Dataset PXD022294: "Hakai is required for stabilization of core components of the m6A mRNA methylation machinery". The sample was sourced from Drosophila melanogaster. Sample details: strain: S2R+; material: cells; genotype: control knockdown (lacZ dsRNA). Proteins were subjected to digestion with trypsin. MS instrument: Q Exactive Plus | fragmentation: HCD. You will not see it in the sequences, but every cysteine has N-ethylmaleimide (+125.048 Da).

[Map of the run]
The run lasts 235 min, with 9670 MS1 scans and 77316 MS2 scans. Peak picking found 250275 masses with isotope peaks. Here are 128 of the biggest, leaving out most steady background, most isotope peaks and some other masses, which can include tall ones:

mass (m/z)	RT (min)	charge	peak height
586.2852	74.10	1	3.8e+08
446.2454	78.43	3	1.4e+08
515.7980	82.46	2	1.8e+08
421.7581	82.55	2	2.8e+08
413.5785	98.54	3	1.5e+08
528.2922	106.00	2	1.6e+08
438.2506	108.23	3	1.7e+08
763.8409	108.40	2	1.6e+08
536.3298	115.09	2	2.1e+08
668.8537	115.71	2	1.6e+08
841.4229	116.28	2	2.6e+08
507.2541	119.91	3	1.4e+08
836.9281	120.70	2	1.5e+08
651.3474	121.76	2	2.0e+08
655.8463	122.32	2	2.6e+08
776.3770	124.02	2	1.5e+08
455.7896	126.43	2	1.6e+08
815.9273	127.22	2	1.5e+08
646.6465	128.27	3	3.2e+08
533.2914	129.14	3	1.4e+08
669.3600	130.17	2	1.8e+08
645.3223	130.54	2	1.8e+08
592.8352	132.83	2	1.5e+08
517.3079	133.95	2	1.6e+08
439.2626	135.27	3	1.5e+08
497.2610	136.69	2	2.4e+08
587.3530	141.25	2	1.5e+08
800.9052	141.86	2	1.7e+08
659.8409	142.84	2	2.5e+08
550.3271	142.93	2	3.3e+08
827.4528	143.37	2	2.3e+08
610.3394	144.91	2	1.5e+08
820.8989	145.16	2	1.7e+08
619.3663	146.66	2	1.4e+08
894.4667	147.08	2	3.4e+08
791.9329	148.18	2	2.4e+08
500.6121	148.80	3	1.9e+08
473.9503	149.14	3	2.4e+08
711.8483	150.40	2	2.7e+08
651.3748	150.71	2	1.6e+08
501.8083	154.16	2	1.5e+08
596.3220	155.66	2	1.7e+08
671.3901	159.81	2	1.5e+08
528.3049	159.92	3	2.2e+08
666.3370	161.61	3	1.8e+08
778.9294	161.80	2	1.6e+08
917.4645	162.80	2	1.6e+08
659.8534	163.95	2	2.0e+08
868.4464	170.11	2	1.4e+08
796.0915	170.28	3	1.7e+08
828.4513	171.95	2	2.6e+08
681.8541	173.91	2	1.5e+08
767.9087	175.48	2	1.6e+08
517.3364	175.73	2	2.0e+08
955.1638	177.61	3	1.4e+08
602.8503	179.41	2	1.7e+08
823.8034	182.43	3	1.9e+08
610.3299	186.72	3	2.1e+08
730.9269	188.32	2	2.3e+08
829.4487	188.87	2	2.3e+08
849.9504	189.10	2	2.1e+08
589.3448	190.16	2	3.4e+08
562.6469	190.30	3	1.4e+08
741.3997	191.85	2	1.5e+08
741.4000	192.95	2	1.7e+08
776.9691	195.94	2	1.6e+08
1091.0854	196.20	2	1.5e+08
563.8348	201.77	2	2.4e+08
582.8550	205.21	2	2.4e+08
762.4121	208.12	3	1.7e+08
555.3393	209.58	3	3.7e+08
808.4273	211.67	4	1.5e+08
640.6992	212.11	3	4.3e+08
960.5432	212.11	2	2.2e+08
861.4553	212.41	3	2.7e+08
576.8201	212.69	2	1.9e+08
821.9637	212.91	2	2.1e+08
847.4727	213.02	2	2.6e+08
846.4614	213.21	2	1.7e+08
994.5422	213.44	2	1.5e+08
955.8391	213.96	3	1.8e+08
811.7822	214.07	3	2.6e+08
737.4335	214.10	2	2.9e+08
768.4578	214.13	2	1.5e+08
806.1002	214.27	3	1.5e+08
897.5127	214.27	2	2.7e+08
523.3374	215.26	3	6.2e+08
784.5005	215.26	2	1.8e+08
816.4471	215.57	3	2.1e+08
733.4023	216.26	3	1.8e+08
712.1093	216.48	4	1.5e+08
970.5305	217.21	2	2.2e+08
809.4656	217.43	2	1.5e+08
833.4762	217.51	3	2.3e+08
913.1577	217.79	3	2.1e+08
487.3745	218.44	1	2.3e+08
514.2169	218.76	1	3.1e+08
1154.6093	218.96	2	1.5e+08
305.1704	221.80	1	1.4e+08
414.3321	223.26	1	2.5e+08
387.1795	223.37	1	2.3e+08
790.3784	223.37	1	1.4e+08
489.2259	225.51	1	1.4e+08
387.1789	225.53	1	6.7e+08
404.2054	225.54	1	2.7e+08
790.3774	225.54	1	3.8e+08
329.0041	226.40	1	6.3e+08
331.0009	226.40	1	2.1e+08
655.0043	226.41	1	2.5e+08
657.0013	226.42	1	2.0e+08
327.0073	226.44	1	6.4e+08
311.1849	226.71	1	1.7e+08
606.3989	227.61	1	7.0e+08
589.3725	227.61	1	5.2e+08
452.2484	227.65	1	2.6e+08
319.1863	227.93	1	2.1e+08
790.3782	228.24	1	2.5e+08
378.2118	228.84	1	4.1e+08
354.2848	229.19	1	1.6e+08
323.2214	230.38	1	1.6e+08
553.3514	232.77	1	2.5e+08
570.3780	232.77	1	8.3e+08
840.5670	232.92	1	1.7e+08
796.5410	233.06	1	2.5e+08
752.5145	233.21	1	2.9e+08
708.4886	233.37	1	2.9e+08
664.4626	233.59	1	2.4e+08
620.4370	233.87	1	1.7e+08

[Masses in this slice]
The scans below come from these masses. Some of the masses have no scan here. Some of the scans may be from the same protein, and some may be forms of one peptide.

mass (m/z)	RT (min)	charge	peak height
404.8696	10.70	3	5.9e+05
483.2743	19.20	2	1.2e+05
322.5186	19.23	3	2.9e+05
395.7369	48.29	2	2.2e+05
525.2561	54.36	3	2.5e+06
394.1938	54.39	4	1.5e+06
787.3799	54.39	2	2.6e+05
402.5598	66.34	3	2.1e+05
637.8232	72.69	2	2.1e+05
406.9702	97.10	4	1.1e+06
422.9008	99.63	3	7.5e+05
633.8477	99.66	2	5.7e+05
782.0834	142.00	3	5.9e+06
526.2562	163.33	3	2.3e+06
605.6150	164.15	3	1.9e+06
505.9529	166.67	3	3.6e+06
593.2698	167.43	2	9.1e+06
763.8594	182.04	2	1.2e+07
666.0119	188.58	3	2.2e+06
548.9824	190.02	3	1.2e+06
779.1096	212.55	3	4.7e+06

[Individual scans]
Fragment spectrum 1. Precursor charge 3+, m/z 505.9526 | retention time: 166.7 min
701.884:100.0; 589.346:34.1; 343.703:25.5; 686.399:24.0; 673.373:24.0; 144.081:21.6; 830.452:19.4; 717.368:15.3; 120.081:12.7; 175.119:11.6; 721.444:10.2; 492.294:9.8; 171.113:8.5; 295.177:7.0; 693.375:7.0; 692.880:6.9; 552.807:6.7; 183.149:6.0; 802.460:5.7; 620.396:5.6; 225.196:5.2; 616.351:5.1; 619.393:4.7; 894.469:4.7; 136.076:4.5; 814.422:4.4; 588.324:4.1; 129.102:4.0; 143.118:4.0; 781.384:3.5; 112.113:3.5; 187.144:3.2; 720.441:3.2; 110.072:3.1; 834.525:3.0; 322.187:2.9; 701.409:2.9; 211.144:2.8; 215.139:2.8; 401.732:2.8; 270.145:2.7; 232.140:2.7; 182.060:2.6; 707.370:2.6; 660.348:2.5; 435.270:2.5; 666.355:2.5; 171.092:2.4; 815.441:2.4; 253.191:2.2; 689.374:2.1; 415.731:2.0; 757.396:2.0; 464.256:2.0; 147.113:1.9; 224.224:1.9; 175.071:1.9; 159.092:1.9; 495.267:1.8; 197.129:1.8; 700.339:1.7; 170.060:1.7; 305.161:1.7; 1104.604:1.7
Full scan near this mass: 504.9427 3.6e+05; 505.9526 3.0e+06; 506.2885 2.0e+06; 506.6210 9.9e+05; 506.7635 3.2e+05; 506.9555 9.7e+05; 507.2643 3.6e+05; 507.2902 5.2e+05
Fragment assignments:
imm(F)	120.081
a2+	143.118
b2+	171.113
y1+	175.119
y5++	295.177
y2-NH3+	305.161
y2+	322.187
y6++	343.703
b7++	415.731
y3+	435.270
b8++	464.256
y4+	492.294
b5+	588.324
y5+	589.346
y10++	616.351
y11++	673.373
y6+	686.399
y12-H2O++	692.880
y12-NH3++	693.375
b6+	701.409
y12++	701.884
a7+	802.460
y7+	815.441
b7+	830.452
Plausible peptides: {"IGNFRLEPPGLFR": "99%"}
From: DNA topoisomerase 1 (Top1, P30189)

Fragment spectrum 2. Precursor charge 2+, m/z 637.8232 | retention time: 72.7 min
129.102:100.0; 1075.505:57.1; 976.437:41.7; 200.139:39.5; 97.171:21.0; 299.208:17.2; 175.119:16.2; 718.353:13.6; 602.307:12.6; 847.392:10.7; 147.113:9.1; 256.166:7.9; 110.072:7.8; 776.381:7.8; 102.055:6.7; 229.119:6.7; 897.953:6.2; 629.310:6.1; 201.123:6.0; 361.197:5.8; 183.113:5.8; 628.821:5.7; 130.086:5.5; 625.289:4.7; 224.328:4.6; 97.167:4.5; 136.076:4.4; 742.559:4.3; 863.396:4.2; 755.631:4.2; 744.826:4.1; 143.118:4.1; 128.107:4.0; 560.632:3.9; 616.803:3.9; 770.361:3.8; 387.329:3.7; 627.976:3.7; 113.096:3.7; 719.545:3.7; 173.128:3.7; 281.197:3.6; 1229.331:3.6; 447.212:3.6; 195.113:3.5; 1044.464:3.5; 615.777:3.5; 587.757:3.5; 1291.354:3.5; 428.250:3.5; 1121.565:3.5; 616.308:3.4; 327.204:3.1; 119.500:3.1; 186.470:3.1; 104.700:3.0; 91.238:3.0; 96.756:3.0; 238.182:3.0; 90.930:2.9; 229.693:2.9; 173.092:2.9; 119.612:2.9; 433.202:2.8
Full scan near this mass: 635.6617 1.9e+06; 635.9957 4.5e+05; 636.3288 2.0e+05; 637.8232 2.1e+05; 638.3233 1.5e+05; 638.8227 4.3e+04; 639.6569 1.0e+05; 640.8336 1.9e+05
Fragment assignments:
imm(E)	102.055
y1+	175.119
b2-NH3+	183.113
b2+	200.139
int. VE-CO	201.123
int. VE	229.119
b3-H2O+	281.197
b3+	299.208
y2+	361.197
b4+	428.250
y9++	602.307
precursor-H2O++	628.821
precursor-NH3++	629.310
y5+	718.353
y6+	847.392
y7+	976.437
y8+	1075.505
Plausible peptides: {"AKVEEEEVWR": "99%"}
From: DNA topoisomerase 1 (Top1, P30189)

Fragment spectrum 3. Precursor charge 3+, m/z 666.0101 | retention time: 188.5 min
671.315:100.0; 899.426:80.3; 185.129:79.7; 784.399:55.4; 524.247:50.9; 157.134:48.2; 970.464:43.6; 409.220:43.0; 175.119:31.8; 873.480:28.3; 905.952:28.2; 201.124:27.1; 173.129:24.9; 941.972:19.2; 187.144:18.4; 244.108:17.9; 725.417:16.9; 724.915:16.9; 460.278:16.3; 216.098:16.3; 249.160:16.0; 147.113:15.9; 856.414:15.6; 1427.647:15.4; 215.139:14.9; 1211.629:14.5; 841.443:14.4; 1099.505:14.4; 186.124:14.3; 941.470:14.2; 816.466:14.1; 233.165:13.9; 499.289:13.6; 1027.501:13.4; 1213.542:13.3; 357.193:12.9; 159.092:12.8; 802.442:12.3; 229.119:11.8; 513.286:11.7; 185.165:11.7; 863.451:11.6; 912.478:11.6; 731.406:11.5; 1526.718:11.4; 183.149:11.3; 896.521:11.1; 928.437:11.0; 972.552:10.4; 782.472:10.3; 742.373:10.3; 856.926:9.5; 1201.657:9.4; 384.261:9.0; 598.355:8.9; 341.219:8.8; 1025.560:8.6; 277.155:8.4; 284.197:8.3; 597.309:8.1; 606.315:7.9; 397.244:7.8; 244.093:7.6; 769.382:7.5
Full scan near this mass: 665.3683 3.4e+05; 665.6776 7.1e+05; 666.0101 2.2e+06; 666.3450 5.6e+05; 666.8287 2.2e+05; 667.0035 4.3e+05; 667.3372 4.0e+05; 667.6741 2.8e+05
Fragment assignments:
a2+	157.134
y1+	175.119
b2+	185.129
int. GK	186.124
int. DL-CO	201.124
int. NE-CO	216.098
int. DL	229.119
int. NE	244.093
b3+	284.197
b4+	341.219
int. VGKV	384.261
y3+	409.220
b10++	513.286
y4+	524.247
b12-H2O++	597.309
b12++	606.315
y5+	671.315
b8+	782.472
y6+	784.399
y15++	856.414
b9+	896.521
y7+	899.426
y16++	905.952
y17++	941.470
y17++ isotope	941.972
y8+	970.464
b10+	1025.560
y9+	1099.505
b12+	1211.629
y10+	1213.542
y12+	1427.647
y13+	1526.718
Plausible peptides: {"IAVGKVDVNEADLFDSFR selected as M+1": "99%"}
From: RNA cytidine acetyltransferase (l(1)G0020, Q9W3C1)

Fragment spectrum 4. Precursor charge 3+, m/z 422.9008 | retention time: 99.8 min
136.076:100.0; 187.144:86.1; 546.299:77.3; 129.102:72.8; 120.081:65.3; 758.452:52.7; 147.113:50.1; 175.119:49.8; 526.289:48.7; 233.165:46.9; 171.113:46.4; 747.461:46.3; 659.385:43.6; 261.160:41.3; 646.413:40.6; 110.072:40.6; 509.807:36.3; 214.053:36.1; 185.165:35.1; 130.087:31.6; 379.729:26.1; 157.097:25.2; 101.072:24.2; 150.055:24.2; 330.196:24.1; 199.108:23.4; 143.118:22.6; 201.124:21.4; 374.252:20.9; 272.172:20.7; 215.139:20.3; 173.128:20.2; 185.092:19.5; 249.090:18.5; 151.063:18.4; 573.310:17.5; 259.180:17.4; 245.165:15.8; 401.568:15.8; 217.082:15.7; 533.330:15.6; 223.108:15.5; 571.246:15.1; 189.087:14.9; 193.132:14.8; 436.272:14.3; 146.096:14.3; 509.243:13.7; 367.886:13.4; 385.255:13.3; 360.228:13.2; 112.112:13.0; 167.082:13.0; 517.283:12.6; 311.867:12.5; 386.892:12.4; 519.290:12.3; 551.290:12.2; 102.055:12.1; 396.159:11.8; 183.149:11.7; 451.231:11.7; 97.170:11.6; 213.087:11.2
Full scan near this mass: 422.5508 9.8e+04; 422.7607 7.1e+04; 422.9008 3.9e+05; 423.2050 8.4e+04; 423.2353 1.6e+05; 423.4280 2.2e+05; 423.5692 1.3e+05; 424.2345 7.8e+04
Fragment assignments:
imm(F)	120.081
y1+	175.119
b2-CH4SO+	185.092
b2+	249.090
y6++	330.196
int. FIV	360.228
y3+	374.252
y7++	379.729
b3+	396.159
precursor-CH4SO+++	401.568
y8++	436.272
b4+	509.243
y9++	509.807
y5+	546.299
y6+	659.385
y7+	758.452
Plausible peptides: {"TM(+15.99)FIVIGDKAR": "99%"}
From: RNA cytidine acetyltransferase (l(1)G0020, Q9W3C1)

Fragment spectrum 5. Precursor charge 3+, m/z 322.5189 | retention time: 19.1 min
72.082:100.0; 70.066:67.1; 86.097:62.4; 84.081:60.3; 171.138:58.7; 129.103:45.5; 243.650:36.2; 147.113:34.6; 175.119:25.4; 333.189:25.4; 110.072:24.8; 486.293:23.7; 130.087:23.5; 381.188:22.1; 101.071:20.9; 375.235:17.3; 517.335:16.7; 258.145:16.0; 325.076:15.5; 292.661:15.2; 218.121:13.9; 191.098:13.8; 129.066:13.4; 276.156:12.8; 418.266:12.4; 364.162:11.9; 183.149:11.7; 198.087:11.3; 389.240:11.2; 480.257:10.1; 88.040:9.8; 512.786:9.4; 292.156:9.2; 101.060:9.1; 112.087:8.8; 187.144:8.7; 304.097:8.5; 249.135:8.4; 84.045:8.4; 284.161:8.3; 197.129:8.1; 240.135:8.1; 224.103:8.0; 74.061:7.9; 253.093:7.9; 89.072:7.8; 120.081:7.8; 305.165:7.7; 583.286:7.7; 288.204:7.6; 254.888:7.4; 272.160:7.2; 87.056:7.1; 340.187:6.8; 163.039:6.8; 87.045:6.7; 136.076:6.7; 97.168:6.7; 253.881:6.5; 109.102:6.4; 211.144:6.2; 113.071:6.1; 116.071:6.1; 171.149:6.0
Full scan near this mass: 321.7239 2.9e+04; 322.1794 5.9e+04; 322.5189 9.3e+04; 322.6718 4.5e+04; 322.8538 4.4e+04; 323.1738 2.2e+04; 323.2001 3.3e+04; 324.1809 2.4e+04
Fragment assignments:
imm(P)	70.066
imm(V)	72.082
y1++	74.061
imm(E-H2O)	84.045
imm(K-NH3)	84.081
imm(L/I)	86.097
imm(D)	88.040
imm(H)	110.072
y1-H2O+	129.103
y1-NH3+	130.087
y1+	147.113
int. PI-CO	183.149
b3++	191.098
int. VP	197.129
int. PI	211.144
y4++	243.650
b2-NH3+	249.135
int. HD	253.093
y2-H2O+	258.145
y2+	276.156
int. PIE	340.187
b3-NH3+	364.162
b3+	381.188
y3+	389.240
b4+	480.257
y4+	486.293
Plausible peptides: {"KHDVPIEK": "99%"}
From: DNA topoisomerase 1 (Top1, P30189)

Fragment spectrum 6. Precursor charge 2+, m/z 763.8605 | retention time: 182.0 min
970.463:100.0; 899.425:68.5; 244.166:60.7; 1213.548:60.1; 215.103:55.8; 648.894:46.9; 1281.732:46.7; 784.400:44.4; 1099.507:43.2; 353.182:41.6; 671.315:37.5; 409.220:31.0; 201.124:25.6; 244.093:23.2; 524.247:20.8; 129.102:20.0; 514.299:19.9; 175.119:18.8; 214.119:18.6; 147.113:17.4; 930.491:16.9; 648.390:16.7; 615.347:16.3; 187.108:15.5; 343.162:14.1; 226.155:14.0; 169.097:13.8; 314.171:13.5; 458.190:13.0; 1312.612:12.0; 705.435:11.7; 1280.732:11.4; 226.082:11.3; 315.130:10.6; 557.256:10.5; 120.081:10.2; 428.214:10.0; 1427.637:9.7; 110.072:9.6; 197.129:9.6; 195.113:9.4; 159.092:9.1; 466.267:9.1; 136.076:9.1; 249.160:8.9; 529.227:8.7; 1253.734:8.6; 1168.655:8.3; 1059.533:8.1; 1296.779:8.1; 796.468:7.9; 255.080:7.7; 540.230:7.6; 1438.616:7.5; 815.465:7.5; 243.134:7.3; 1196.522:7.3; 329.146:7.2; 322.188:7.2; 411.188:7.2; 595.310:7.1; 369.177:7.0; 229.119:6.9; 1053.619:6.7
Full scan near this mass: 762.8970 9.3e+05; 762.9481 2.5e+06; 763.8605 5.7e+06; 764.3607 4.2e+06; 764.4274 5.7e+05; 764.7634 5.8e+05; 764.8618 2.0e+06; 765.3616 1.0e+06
Fragment assignments:
imm(F)	120.081
y1+	175.119
a2+	187.108
int. DL-CO	201.124
int. VN	214.119
b2+	215.103
int. NE-H2O	226.082
int. DL	229.119
int. NE	244.093
b3+	314.171
int. NEA	315.130
y2+	322.188
int. DVN	329.146
int. VNE	343.162
y3+	409.220
b4-NH3+	411.188
b4+	428.214
int. DVNE	458.190
y4+	524.247
b5-NH3+	540.230
b5+	557.256
y5+	671.315
y6+	784.400
y7+	899.425
y8+	970.463
y9+	1099.507
y10-NH3+	1196.522
y10+	1213.548
y11+	1312.612
y12+	1427.637
Plausible peptides: {"VDVNEADLFDSFR": "99%"}
From: RNA cytidine acetyltransferase (l(1)G0020, Q9W3C1)

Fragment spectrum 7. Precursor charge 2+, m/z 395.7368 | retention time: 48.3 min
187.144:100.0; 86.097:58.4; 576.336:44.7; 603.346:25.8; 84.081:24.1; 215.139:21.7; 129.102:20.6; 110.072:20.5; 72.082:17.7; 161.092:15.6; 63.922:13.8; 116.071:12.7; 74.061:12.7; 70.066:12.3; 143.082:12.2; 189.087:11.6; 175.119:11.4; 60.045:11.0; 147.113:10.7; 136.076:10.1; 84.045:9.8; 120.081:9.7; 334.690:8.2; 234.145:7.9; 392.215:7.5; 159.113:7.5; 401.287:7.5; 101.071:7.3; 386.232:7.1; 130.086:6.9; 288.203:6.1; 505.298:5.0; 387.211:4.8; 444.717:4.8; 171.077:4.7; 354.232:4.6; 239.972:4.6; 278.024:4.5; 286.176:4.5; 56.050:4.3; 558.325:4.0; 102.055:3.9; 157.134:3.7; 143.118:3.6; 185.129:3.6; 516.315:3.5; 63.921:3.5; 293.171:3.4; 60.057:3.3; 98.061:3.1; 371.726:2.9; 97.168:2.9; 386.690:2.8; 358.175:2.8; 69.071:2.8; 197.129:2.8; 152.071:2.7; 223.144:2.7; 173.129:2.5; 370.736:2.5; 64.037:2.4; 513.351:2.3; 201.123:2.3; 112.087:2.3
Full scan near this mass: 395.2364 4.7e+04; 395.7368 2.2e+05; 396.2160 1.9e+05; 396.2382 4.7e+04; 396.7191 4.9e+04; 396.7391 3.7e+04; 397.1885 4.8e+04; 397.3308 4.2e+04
Fragment assignments:
imm(S)	60.045
a1+	74.061
imm(K-NH3)	84.081
imm(L/I)	86.097
y1-H2O+	129.102
y1-NH3+	130.086
y1+	147.113
int. IA-CO	157.134
int. TS-CO	161.092
int. TS-H2O	171.077
int. IA	185.129
a2+	187.144
int. TS	189.087
b2-H2O+	197.129
b2+	215.139
y2+	234.145
b3+	286.176
y4+	392.215
y5+	505.298
y6-H2O+	558.325
y6+	576.336
Plausible peptides: {"TIALGTSK": "99%"}
From: DNA topoisomerase 1 (Top1, P30189)

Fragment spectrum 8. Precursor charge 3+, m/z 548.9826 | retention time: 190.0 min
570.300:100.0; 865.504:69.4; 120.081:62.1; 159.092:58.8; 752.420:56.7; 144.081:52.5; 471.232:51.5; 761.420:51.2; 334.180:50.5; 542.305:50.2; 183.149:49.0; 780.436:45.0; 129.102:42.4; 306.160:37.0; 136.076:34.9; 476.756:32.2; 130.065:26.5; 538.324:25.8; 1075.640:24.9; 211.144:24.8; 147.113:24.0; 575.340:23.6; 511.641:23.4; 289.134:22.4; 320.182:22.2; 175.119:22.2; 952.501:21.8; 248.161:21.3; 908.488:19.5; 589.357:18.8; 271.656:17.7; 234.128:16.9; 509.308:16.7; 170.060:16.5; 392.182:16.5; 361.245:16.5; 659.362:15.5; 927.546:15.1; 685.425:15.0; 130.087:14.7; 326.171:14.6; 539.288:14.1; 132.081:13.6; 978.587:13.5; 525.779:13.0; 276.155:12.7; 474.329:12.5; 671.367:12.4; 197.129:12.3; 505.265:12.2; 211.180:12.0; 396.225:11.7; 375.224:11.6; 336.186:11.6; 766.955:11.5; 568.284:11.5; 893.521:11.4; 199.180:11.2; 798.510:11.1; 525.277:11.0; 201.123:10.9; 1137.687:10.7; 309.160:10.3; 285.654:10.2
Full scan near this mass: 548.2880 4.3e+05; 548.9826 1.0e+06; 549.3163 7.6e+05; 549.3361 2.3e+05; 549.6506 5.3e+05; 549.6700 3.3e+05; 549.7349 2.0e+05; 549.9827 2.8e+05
Fragment assignments:
y1-H2O+	129.102
y1-NH3+	130.087
imm(Y)	136.076
y1+	147.113
y2+	248.161
b5++	285.654
b6++	334.180
y3+	361.245
int. LYD	392.182
b4+	471.232
y4+	474.329
int. ILYD	505.265
y9++	538.324
a5+	542.305
b5+	570.300
y5+	589.357
y6+	752.420
b7+	780.436
y7+	865.504
b8+	893.521
y8+	978.587
y9+	1075.640
Plausible peptides: {"ARDQVPILYDILTK": "99%"}
From: RNA cytidine acetyltransferase (l(1)G0020, Q9W3C1)
Looks chimeric with: WFWSIVEK/2 at m/z 547.79, with y2+ 276.155, y3+ 375.224, y5+ 575.340, y6+ 761.420, y7+ 908.488

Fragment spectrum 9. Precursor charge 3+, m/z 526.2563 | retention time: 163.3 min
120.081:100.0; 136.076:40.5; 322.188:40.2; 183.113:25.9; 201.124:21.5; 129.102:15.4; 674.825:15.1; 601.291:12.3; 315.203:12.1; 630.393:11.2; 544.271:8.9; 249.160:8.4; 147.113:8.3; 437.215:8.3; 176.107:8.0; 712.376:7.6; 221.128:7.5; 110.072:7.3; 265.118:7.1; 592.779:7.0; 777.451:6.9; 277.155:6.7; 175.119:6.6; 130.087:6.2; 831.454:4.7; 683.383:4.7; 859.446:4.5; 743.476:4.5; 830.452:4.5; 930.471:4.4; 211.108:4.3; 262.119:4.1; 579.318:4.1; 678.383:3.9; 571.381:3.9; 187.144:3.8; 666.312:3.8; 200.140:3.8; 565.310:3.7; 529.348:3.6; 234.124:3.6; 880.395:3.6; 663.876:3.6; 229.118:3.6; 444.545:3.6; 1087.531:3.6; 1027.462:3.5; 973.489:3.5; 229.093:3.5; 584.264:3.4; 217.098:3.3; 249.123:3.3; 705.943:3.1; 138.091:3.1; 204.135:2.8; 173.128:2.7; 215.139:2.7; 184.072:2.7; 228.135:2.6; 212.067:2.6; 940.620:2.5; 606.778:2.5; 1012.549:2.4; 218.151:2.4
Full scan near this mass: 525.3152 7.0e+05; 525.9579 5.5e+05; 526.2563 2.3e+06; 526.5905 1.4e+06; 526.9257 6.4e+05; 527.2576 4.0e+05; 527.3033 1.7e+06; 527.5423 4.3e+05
Fragment assignments:
imm(F)	120.081
y1+	175.119
a2+	201.124
b2-H2O+	211.108
int. NN	229.093
b2+	229.118
int. FN-CO	234.124
int. FN	262.119
y2+	322.188
y3+	437.215
y8++	544.271
y4+	565.310
y9-NH3++	592.779
y9++	601.291
y10-NH3++	666.312
y10++	674.825
y5+	712.376
y6+	859.446
y7+	973.489
y8+	1087.531
Plausible peptides: {"EVFNNNFFKDFR": "99%"}
From: DNA topoisomerase 1 (Top1, P30189)

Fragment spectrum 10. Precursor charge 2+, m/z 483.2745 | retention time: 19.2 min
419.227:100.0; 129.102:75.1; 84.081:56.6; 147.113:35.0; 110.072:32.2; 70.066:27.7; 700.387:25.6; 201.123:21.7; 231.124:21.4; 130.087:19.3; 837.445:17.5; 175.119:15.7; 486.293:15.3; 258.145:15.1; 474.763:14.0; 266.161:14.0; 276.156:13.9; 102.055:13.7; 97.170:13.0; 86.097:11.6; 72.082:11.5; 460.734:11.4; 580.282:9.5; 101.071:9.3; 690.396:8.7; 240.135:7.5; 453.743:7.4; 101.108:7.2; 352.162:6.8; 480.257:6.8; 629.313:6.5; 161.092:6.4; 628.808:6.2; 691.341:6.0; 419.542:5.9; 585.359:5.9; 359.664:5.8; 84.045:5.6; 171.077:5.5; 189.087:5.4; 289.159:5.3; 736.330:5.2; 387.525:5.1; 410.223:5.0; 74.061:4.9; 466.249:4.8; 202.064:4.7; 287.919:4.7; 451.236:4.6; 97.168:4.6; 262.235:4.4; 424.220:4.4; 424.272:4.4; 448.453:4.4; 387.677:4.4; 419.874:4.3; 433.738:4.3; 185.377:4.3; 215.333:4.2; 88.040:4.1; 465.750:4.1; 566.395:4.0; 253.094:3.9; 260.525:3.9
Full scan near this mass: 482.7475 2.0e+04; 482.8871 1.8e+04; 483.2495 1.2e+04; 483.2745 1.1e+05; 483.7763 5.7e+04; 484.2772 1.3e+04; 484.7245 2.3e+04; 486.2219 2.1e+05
The same neutral mass as scan 5, in a different charge state and at about the same time. Recurring here: scan 5's b4+, y1+, y2+ and y4+.
Fragment assignments:
imm(P)	70.066
imm(V)	72.082
imm(E-H2O)	84.045
imm(K-NH3)	84.081
imm(L/I)	86.097
imm(D)	88.040
a1+	101.108
imm(E)	102.055
imm(H)	110.072
y1-H2O+	129.102
y1-NH3+	130.087
y1+	147.113
int. HD	253.094
y2-H2O+	258.145
b2+	266.161
y2+	276.156
b5++	289.159
int. HDV	352.162
b7++	410.223
y7++	419.227
precursor-NH3++	474.763
b4+	480.257
y4+	486.293
y5+	585.359
b6+	690.396
y6+	700.387
y7+	837.445
Plausible peptides: {"KHDVPIEK": "99%"}
From: DNA topoisomerase 1 (Top1, P30189)

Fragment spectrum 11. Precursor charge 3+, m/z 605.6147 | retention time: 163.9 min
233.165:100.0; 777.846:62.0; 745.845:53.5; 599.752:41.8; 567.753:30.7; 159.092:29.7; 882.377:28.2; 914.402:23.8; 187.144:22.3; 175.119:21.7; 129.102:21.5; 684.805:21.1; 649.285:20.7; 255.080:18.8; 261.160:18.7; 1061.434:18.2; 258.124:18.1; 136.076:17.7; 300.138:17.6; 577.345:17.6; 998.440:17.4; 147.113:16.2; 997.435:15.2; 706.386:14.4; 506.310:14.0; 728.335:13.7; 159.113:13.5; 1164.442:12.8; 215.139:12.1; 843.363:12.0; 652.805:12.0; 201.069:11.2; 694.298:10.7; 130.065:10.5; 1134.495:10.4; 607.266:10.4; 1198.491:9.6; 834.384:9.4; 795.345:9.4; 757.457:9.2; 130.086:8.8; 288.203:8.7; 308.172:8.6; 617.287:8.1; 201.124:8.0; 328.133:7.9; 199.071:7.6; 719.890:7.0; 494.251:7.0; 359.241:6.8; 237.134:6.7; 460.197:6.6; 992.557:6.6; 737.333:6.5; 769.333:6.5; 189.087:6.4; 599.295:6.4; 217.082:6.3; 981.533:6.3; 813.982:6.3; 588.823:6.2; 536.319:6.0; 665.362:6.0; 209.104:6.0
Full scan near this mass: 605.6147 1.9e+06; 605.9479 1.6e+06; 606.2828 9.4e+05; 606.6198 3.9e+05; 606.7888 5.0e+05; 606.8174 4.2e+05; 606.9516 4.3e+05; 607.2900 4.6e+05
Fragment assignments:
imm(Y)	136.076
imm(W)	159.092
a2+	233.165
int. VH	237.134
int. WA	258.124
b2+	261.160
int. AVH	308.172
int. WAVH	494.251
y9-CH4SO++	567.753
y4+	599.295
y9++	599.752
y10-CH4SO++	617.287
y10++	649.285
y11-CH4SO++	652.805
y11++	684.805
y5+	728.335
y12-CH4SO++	745.845
y12-NH3++	769.333
y12++	777.846
y13++	834.384
y6+	843.363
y7+	914.402
y8-CH4SO+	997.435
y8-CH4SO+ isotope	998.440
y8+	1061.434
y9-CH4SO+	1134.495
y9+	1198.491
Plausible peptides: {"FLWAVHM(+15.99)ADENYRF": "99%"}
From: DNA topoisomerase 1 (Top1, P30189)

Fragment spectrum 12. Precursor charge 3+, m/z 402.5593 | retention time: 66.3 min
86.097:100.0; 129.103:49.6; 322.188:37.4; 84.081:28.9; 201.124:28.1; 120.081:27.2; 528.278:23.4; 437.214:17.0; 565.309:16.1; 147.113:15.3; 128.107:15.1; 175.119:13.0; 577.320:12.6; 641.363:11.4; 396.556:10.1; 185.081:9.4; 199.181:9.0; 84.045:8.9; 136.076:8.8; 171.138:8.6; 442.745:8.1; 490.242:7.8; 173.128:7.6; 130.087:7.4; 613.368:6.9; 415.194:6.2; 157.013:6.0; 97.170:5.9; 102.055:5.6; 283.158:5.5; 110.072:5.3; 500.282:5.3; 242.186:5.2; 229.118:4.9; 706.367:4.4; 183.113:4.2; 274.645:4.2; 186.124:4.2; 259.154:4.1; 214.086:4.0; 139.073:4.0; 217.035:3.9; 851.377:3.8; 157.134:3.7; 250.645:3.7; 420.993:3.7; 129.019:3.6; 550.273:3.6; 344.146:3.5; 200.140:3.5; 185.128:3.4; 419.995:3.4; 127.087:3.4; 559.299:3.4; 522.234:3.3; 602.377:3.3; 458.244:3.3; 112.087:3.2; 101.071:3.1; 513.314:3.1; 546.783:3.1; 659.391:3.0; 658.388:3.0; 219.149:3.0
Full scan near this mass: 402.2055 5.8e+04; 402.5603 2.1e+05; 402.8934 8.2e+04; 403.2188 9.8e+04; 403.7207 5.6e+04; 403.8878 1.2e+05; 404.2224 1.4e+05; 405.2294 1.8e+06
Fragment assignments:
imm(E-H2O)	84.045
imm(K-NH3)	84.081
imm(L/I)	86.097
a1+	102.055
imm(R-NH3)	112.087
imm(F)	120.081
y1+	175.119
int. IK	242.186
y4-NH3++	274.645
y4++	283.158
y2+	322.188
precursor-H2O+++	396.556
b3+	415.194
y3+	437.214
b7++	442.745
a4+	500.282
b4+	528.278
y4+	565.309
a5+	613.368
b5+	641.363
Plausible peptides: {"EREIIKDFR": "99%"}
From: DNA topoisomerase 1 (Top1, P30189)

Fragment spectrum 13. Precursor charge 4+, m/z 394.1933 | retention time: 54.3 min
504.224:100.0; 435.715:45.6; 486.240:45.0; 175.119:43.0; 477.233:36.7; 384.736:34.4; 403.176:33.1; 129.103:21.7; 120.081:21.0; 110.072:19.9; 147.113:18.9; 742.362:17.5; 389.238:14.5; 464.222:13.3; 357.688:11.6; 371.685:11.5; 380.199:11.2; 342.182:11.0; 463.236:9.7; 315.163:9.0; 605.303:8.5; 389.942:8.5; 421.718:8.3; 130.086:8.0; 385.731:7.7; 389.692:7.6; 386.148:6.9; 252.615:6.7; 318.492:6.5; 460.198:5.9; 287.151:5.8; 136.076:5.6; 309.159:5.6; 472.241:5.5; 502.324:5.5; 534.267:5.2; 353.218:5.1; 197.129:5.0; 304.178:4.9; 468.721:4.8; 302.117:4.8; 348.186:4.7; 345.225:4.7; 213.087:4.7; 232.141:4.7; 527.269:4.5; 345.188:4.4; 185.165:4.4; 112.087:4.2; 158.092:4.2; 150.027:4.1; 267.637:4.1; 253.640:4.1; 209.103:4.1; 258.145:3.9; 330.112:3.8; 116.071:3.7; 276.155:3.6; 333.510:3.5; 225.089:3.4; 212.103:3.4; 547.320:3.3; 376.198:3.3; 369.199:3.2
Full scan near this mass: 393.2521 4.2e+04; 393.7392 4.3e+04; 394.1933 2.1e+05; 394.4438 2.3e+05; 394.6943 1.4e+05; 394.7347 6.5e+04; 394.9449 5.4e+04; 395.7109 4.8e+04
Fragment assignments:
imm(H)	110.072
imm(R-NH3)	112.087
imm(F)	120.081
y1-NH3+	158.092
y1+	175.119
int. AH	209.103
y3++	252.615
b4++	267.637
b2-NH3+	287.151
int. TC-CO	302.117
b2+	304.178
int. TC	330.112
b6++	371.685
y2-NH3+	386.148
precursor-H2O++++	389.692
precursor-H2O++++ isotope	389.942
y2+	403.176
b7++	435.715
b8-H2O++	477.233
b8++	486.240
y3+	504.224
b4+	534.267
b5+	605.303
b6+	742.362
Plausible peptides: {"FRTEAHQTVTCR": "99%"}
From: RNA cytidine acetyltransferase (l(1)G0020, Q9W3C1)

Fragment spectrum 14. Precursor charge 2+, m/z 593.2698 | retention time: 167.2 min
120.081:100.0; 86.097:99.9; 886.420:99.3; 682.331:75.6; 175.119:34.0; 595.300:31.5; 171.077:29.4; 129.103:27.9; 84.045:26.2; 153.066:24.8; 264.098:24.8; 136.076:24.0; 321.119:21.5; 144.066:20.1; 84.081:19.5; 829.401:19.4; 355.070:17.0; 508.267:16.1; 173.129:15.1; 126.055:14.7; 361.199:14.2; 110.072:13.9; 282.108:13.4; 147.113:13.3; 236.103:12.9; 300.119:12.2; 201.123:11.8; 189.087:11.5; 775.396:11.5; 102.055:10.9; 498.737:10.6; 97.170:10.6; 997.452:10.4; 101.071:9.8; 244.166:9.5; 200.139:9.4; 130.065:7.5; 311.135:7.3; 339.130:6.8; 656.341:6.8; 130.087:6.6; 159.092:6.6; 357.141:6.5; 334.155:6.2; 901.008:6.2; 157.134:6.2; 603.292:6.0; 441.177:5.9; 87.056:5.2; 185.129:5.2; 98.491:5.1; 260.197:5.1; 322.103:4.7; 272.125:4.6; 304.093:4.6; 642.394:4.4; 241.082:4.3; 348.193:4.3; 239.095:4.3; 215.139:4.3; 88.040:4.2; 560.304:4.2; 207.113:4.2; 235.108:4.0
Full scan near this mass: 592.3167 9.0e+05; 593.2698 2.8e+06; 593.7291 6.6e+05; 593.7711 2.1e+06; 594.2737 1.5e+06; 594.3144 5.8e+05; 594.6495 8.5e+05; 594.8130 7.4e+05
Fragment assignments: none made
Plausible peptides: none found

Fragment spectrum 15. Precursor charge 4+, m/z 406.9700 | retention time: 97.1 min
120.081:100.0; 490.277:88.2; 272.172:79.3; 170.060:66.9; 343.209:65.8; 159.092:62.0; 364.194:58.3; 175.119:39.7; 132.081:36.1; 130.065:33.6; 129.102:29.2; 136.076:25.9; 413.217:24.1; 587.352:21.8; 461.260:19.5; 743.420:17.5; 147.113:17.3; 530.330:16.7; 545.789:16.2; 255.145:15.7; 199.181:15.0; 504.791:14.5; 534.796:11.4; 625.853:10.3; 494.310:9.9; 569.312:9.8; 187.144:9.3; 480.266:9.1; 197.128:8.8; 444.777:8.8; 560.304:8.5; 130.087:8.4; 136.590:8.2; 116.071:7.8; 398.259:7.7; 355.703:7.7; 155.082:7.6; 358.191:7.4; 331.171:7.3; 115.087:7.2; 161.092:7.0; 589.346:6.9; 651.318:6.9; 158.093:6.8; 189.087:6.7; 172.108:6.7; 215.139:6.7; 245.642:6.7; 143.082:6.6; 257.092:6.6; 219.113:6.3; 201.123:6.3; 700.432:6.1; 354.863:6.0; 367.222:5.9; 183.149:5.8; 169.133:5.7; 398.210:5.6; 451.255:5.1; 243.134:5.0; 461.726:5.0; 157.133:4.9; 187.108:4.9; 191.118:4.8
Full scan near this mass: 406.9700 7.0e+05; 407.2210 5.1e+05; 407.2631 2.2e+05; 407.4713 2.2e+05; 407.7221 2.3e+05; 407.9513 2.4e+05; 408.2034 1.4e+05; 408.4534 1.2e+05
Fragment assignments:
imm(F)	120.081
y2++	136.590
int. GP	155.082
y1-NH3+	158.093
imm(W)	159.092
int. ST-CO	161.092
int. PV-CO	169.133
y3++	172.108
y1+	175.119
int. TL-CO	187.144
int. ST	189.087
int. FA-CO	191.118
int. PV	197.128
int. TL	215.139
int. FA	219.113
int. LE	243.134
y4++	245.642
y2-NH3+	255.145
y2+	272.172
y3+	343.209
y12+++	451.255
b8-NH3++	461.726
y13+++	480.266
y4+	490.277
y9++	504.791
y10-H2O++	560.304
y10++	569.312
y5+	589.346
y11++	625.853
y7+	743.420
Plausible peptides: {"WSTLEHKGPVFAPR": "99%"}
From: DNA topoisomerase 1 (Top1, P30189)

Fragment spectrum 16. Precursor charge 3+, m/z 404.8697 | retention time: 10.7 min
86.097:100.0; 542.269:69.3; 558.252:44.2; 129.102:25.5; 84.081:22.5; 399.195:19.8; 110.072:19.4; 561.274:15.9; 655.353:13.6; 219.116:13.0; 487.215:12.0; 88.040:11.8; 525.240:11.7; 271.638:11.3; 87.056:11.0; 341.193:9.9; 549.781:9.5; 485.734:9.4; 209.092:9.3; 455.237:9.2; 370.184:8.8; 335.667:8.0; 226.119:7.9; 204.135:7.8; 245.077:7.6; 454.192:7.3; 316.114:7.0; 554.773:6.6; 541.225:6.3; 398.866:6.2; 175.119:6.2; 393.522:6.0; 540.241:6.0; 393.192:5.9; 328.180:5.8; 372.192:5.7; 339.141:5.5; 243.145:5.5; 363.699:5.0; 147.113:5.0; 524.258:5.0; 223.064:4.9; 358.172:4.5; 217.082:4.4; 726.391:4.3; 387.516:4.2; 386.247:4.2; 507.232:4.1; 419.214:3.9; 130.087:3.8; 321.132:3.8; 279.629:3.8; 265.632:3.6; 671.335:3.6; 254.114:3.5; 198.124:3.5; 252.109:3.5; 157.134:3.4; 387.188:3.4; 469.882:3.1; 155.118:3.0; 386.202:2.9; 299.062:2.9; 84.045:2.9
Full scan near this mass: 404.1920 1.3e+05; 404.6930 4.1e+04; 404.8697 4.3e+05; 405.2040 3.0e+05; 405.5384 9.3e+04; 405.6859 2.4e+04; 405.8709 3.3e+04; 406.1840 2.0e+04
Fragment assignments:
imm(E-H2O)	84.045
imm(K-NH3)	84.081
imm(L/I)	86.097
a1+	87.056
imm(D)	88.040
imm(H)	110.072
y1-H2O+	129.102
y1-NH3+	130.087
y1+	147.113
y2+	204.135
int. DE-CO	217.082
b2-NH3+	226.119
b2+	243.145
int. DE	245.077
int. NH	252.109
y5++	271.638
b5++	279.629
int. DEA	316.114
int. SNH-H2O	321.132
y6++	328.180
int. SNH	339.141
y3+	341.193
b3+	358.172
y7++	363.699
int. AISN	386.202
precursor-H2O+++	398.866
precursor-NH3+++	399.195
y8-H2O++	419.214
y4+	455.237
y9++	485.734
b4+	487.215
y5-H2O+	524.258
y5-NH3+	525.240
b5-H2O+	540.241
b5-NH3+	541.225
y5+	542.269
y10++	549.781
b5+	558.252
y6+	655.353
b6+	671.335
y7+	726.391
Plausible peptides: {"NKDEAISNHGK": "99%"}
From: RNA cytidine acetyltransferase (l(1)G0020, Q9W3C1)

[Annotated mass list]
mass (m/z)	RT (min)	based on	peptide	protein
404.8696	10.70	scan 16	NKDEAISNHGK	l(1)G0020
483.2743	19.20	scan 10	KHDVPIEK	Top1
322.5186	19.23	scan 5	KHDVPIEK	Top1
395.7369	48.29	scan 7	TIALGTSK	Top1
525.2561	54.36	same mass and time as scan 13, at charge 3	FRTEAHQTVTCR	l(1)G0020
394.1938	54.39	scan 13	FRTEAHQTVTCR	l(1)G0020
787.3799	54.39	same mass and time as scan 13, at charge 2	FRTEAHQTVTCR	l(1)G0020
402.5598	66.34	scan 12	EREIIKDFR	Top1
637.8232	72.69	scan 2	AKVEEEEVWR	Top1
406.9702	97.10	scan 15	WSTLEHKGPVFAPR	Top1
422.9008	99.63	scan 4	TM(+15.99)FIVIGDKAR	l(1)G0020
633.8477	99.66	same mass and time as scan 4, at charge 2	TM(+15.99)FIVIGDKAR	l(1)G0020
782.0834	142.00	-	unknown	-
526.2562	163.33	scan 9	EVFNNNFFKDFR	Top1
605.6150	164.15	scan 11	FLWAVHM(+15.99)ADENYRF	Top1
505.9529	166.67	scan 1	IGNFRLEPPGLFR	Top1
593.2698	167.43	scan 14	unknown	-
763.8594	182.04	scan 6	VDVNEADLFDSFR	l(1)G0020
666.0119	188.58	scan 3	IAVGKVDVNEADLFDSFR selected as M+1	l(1)G0020
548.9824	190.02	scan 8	ARDQVPILYDILTK	l(1)G0020
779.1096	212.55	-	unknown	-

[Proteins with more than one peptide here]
- Scans 1, 2, 5, 7, 9, 10, 11, 12 and 15: 8 peptides of DNA topoisomerase 1 (Top1, P30189). These scans cover residues 418-427, 440-453, 495-506, 513-521, 573-585, 920-927, 942-949 and 959-972 of its 972 residues.
- Scans 3, 4, 6, 8, 13 and 16: 6 peptides of RNA cytidine acetyltransferase (l(1)G0020, Q9W3C1). These scans cover residues 24-46, 61-71, 77-94 and 168-179 of its 1008 residues.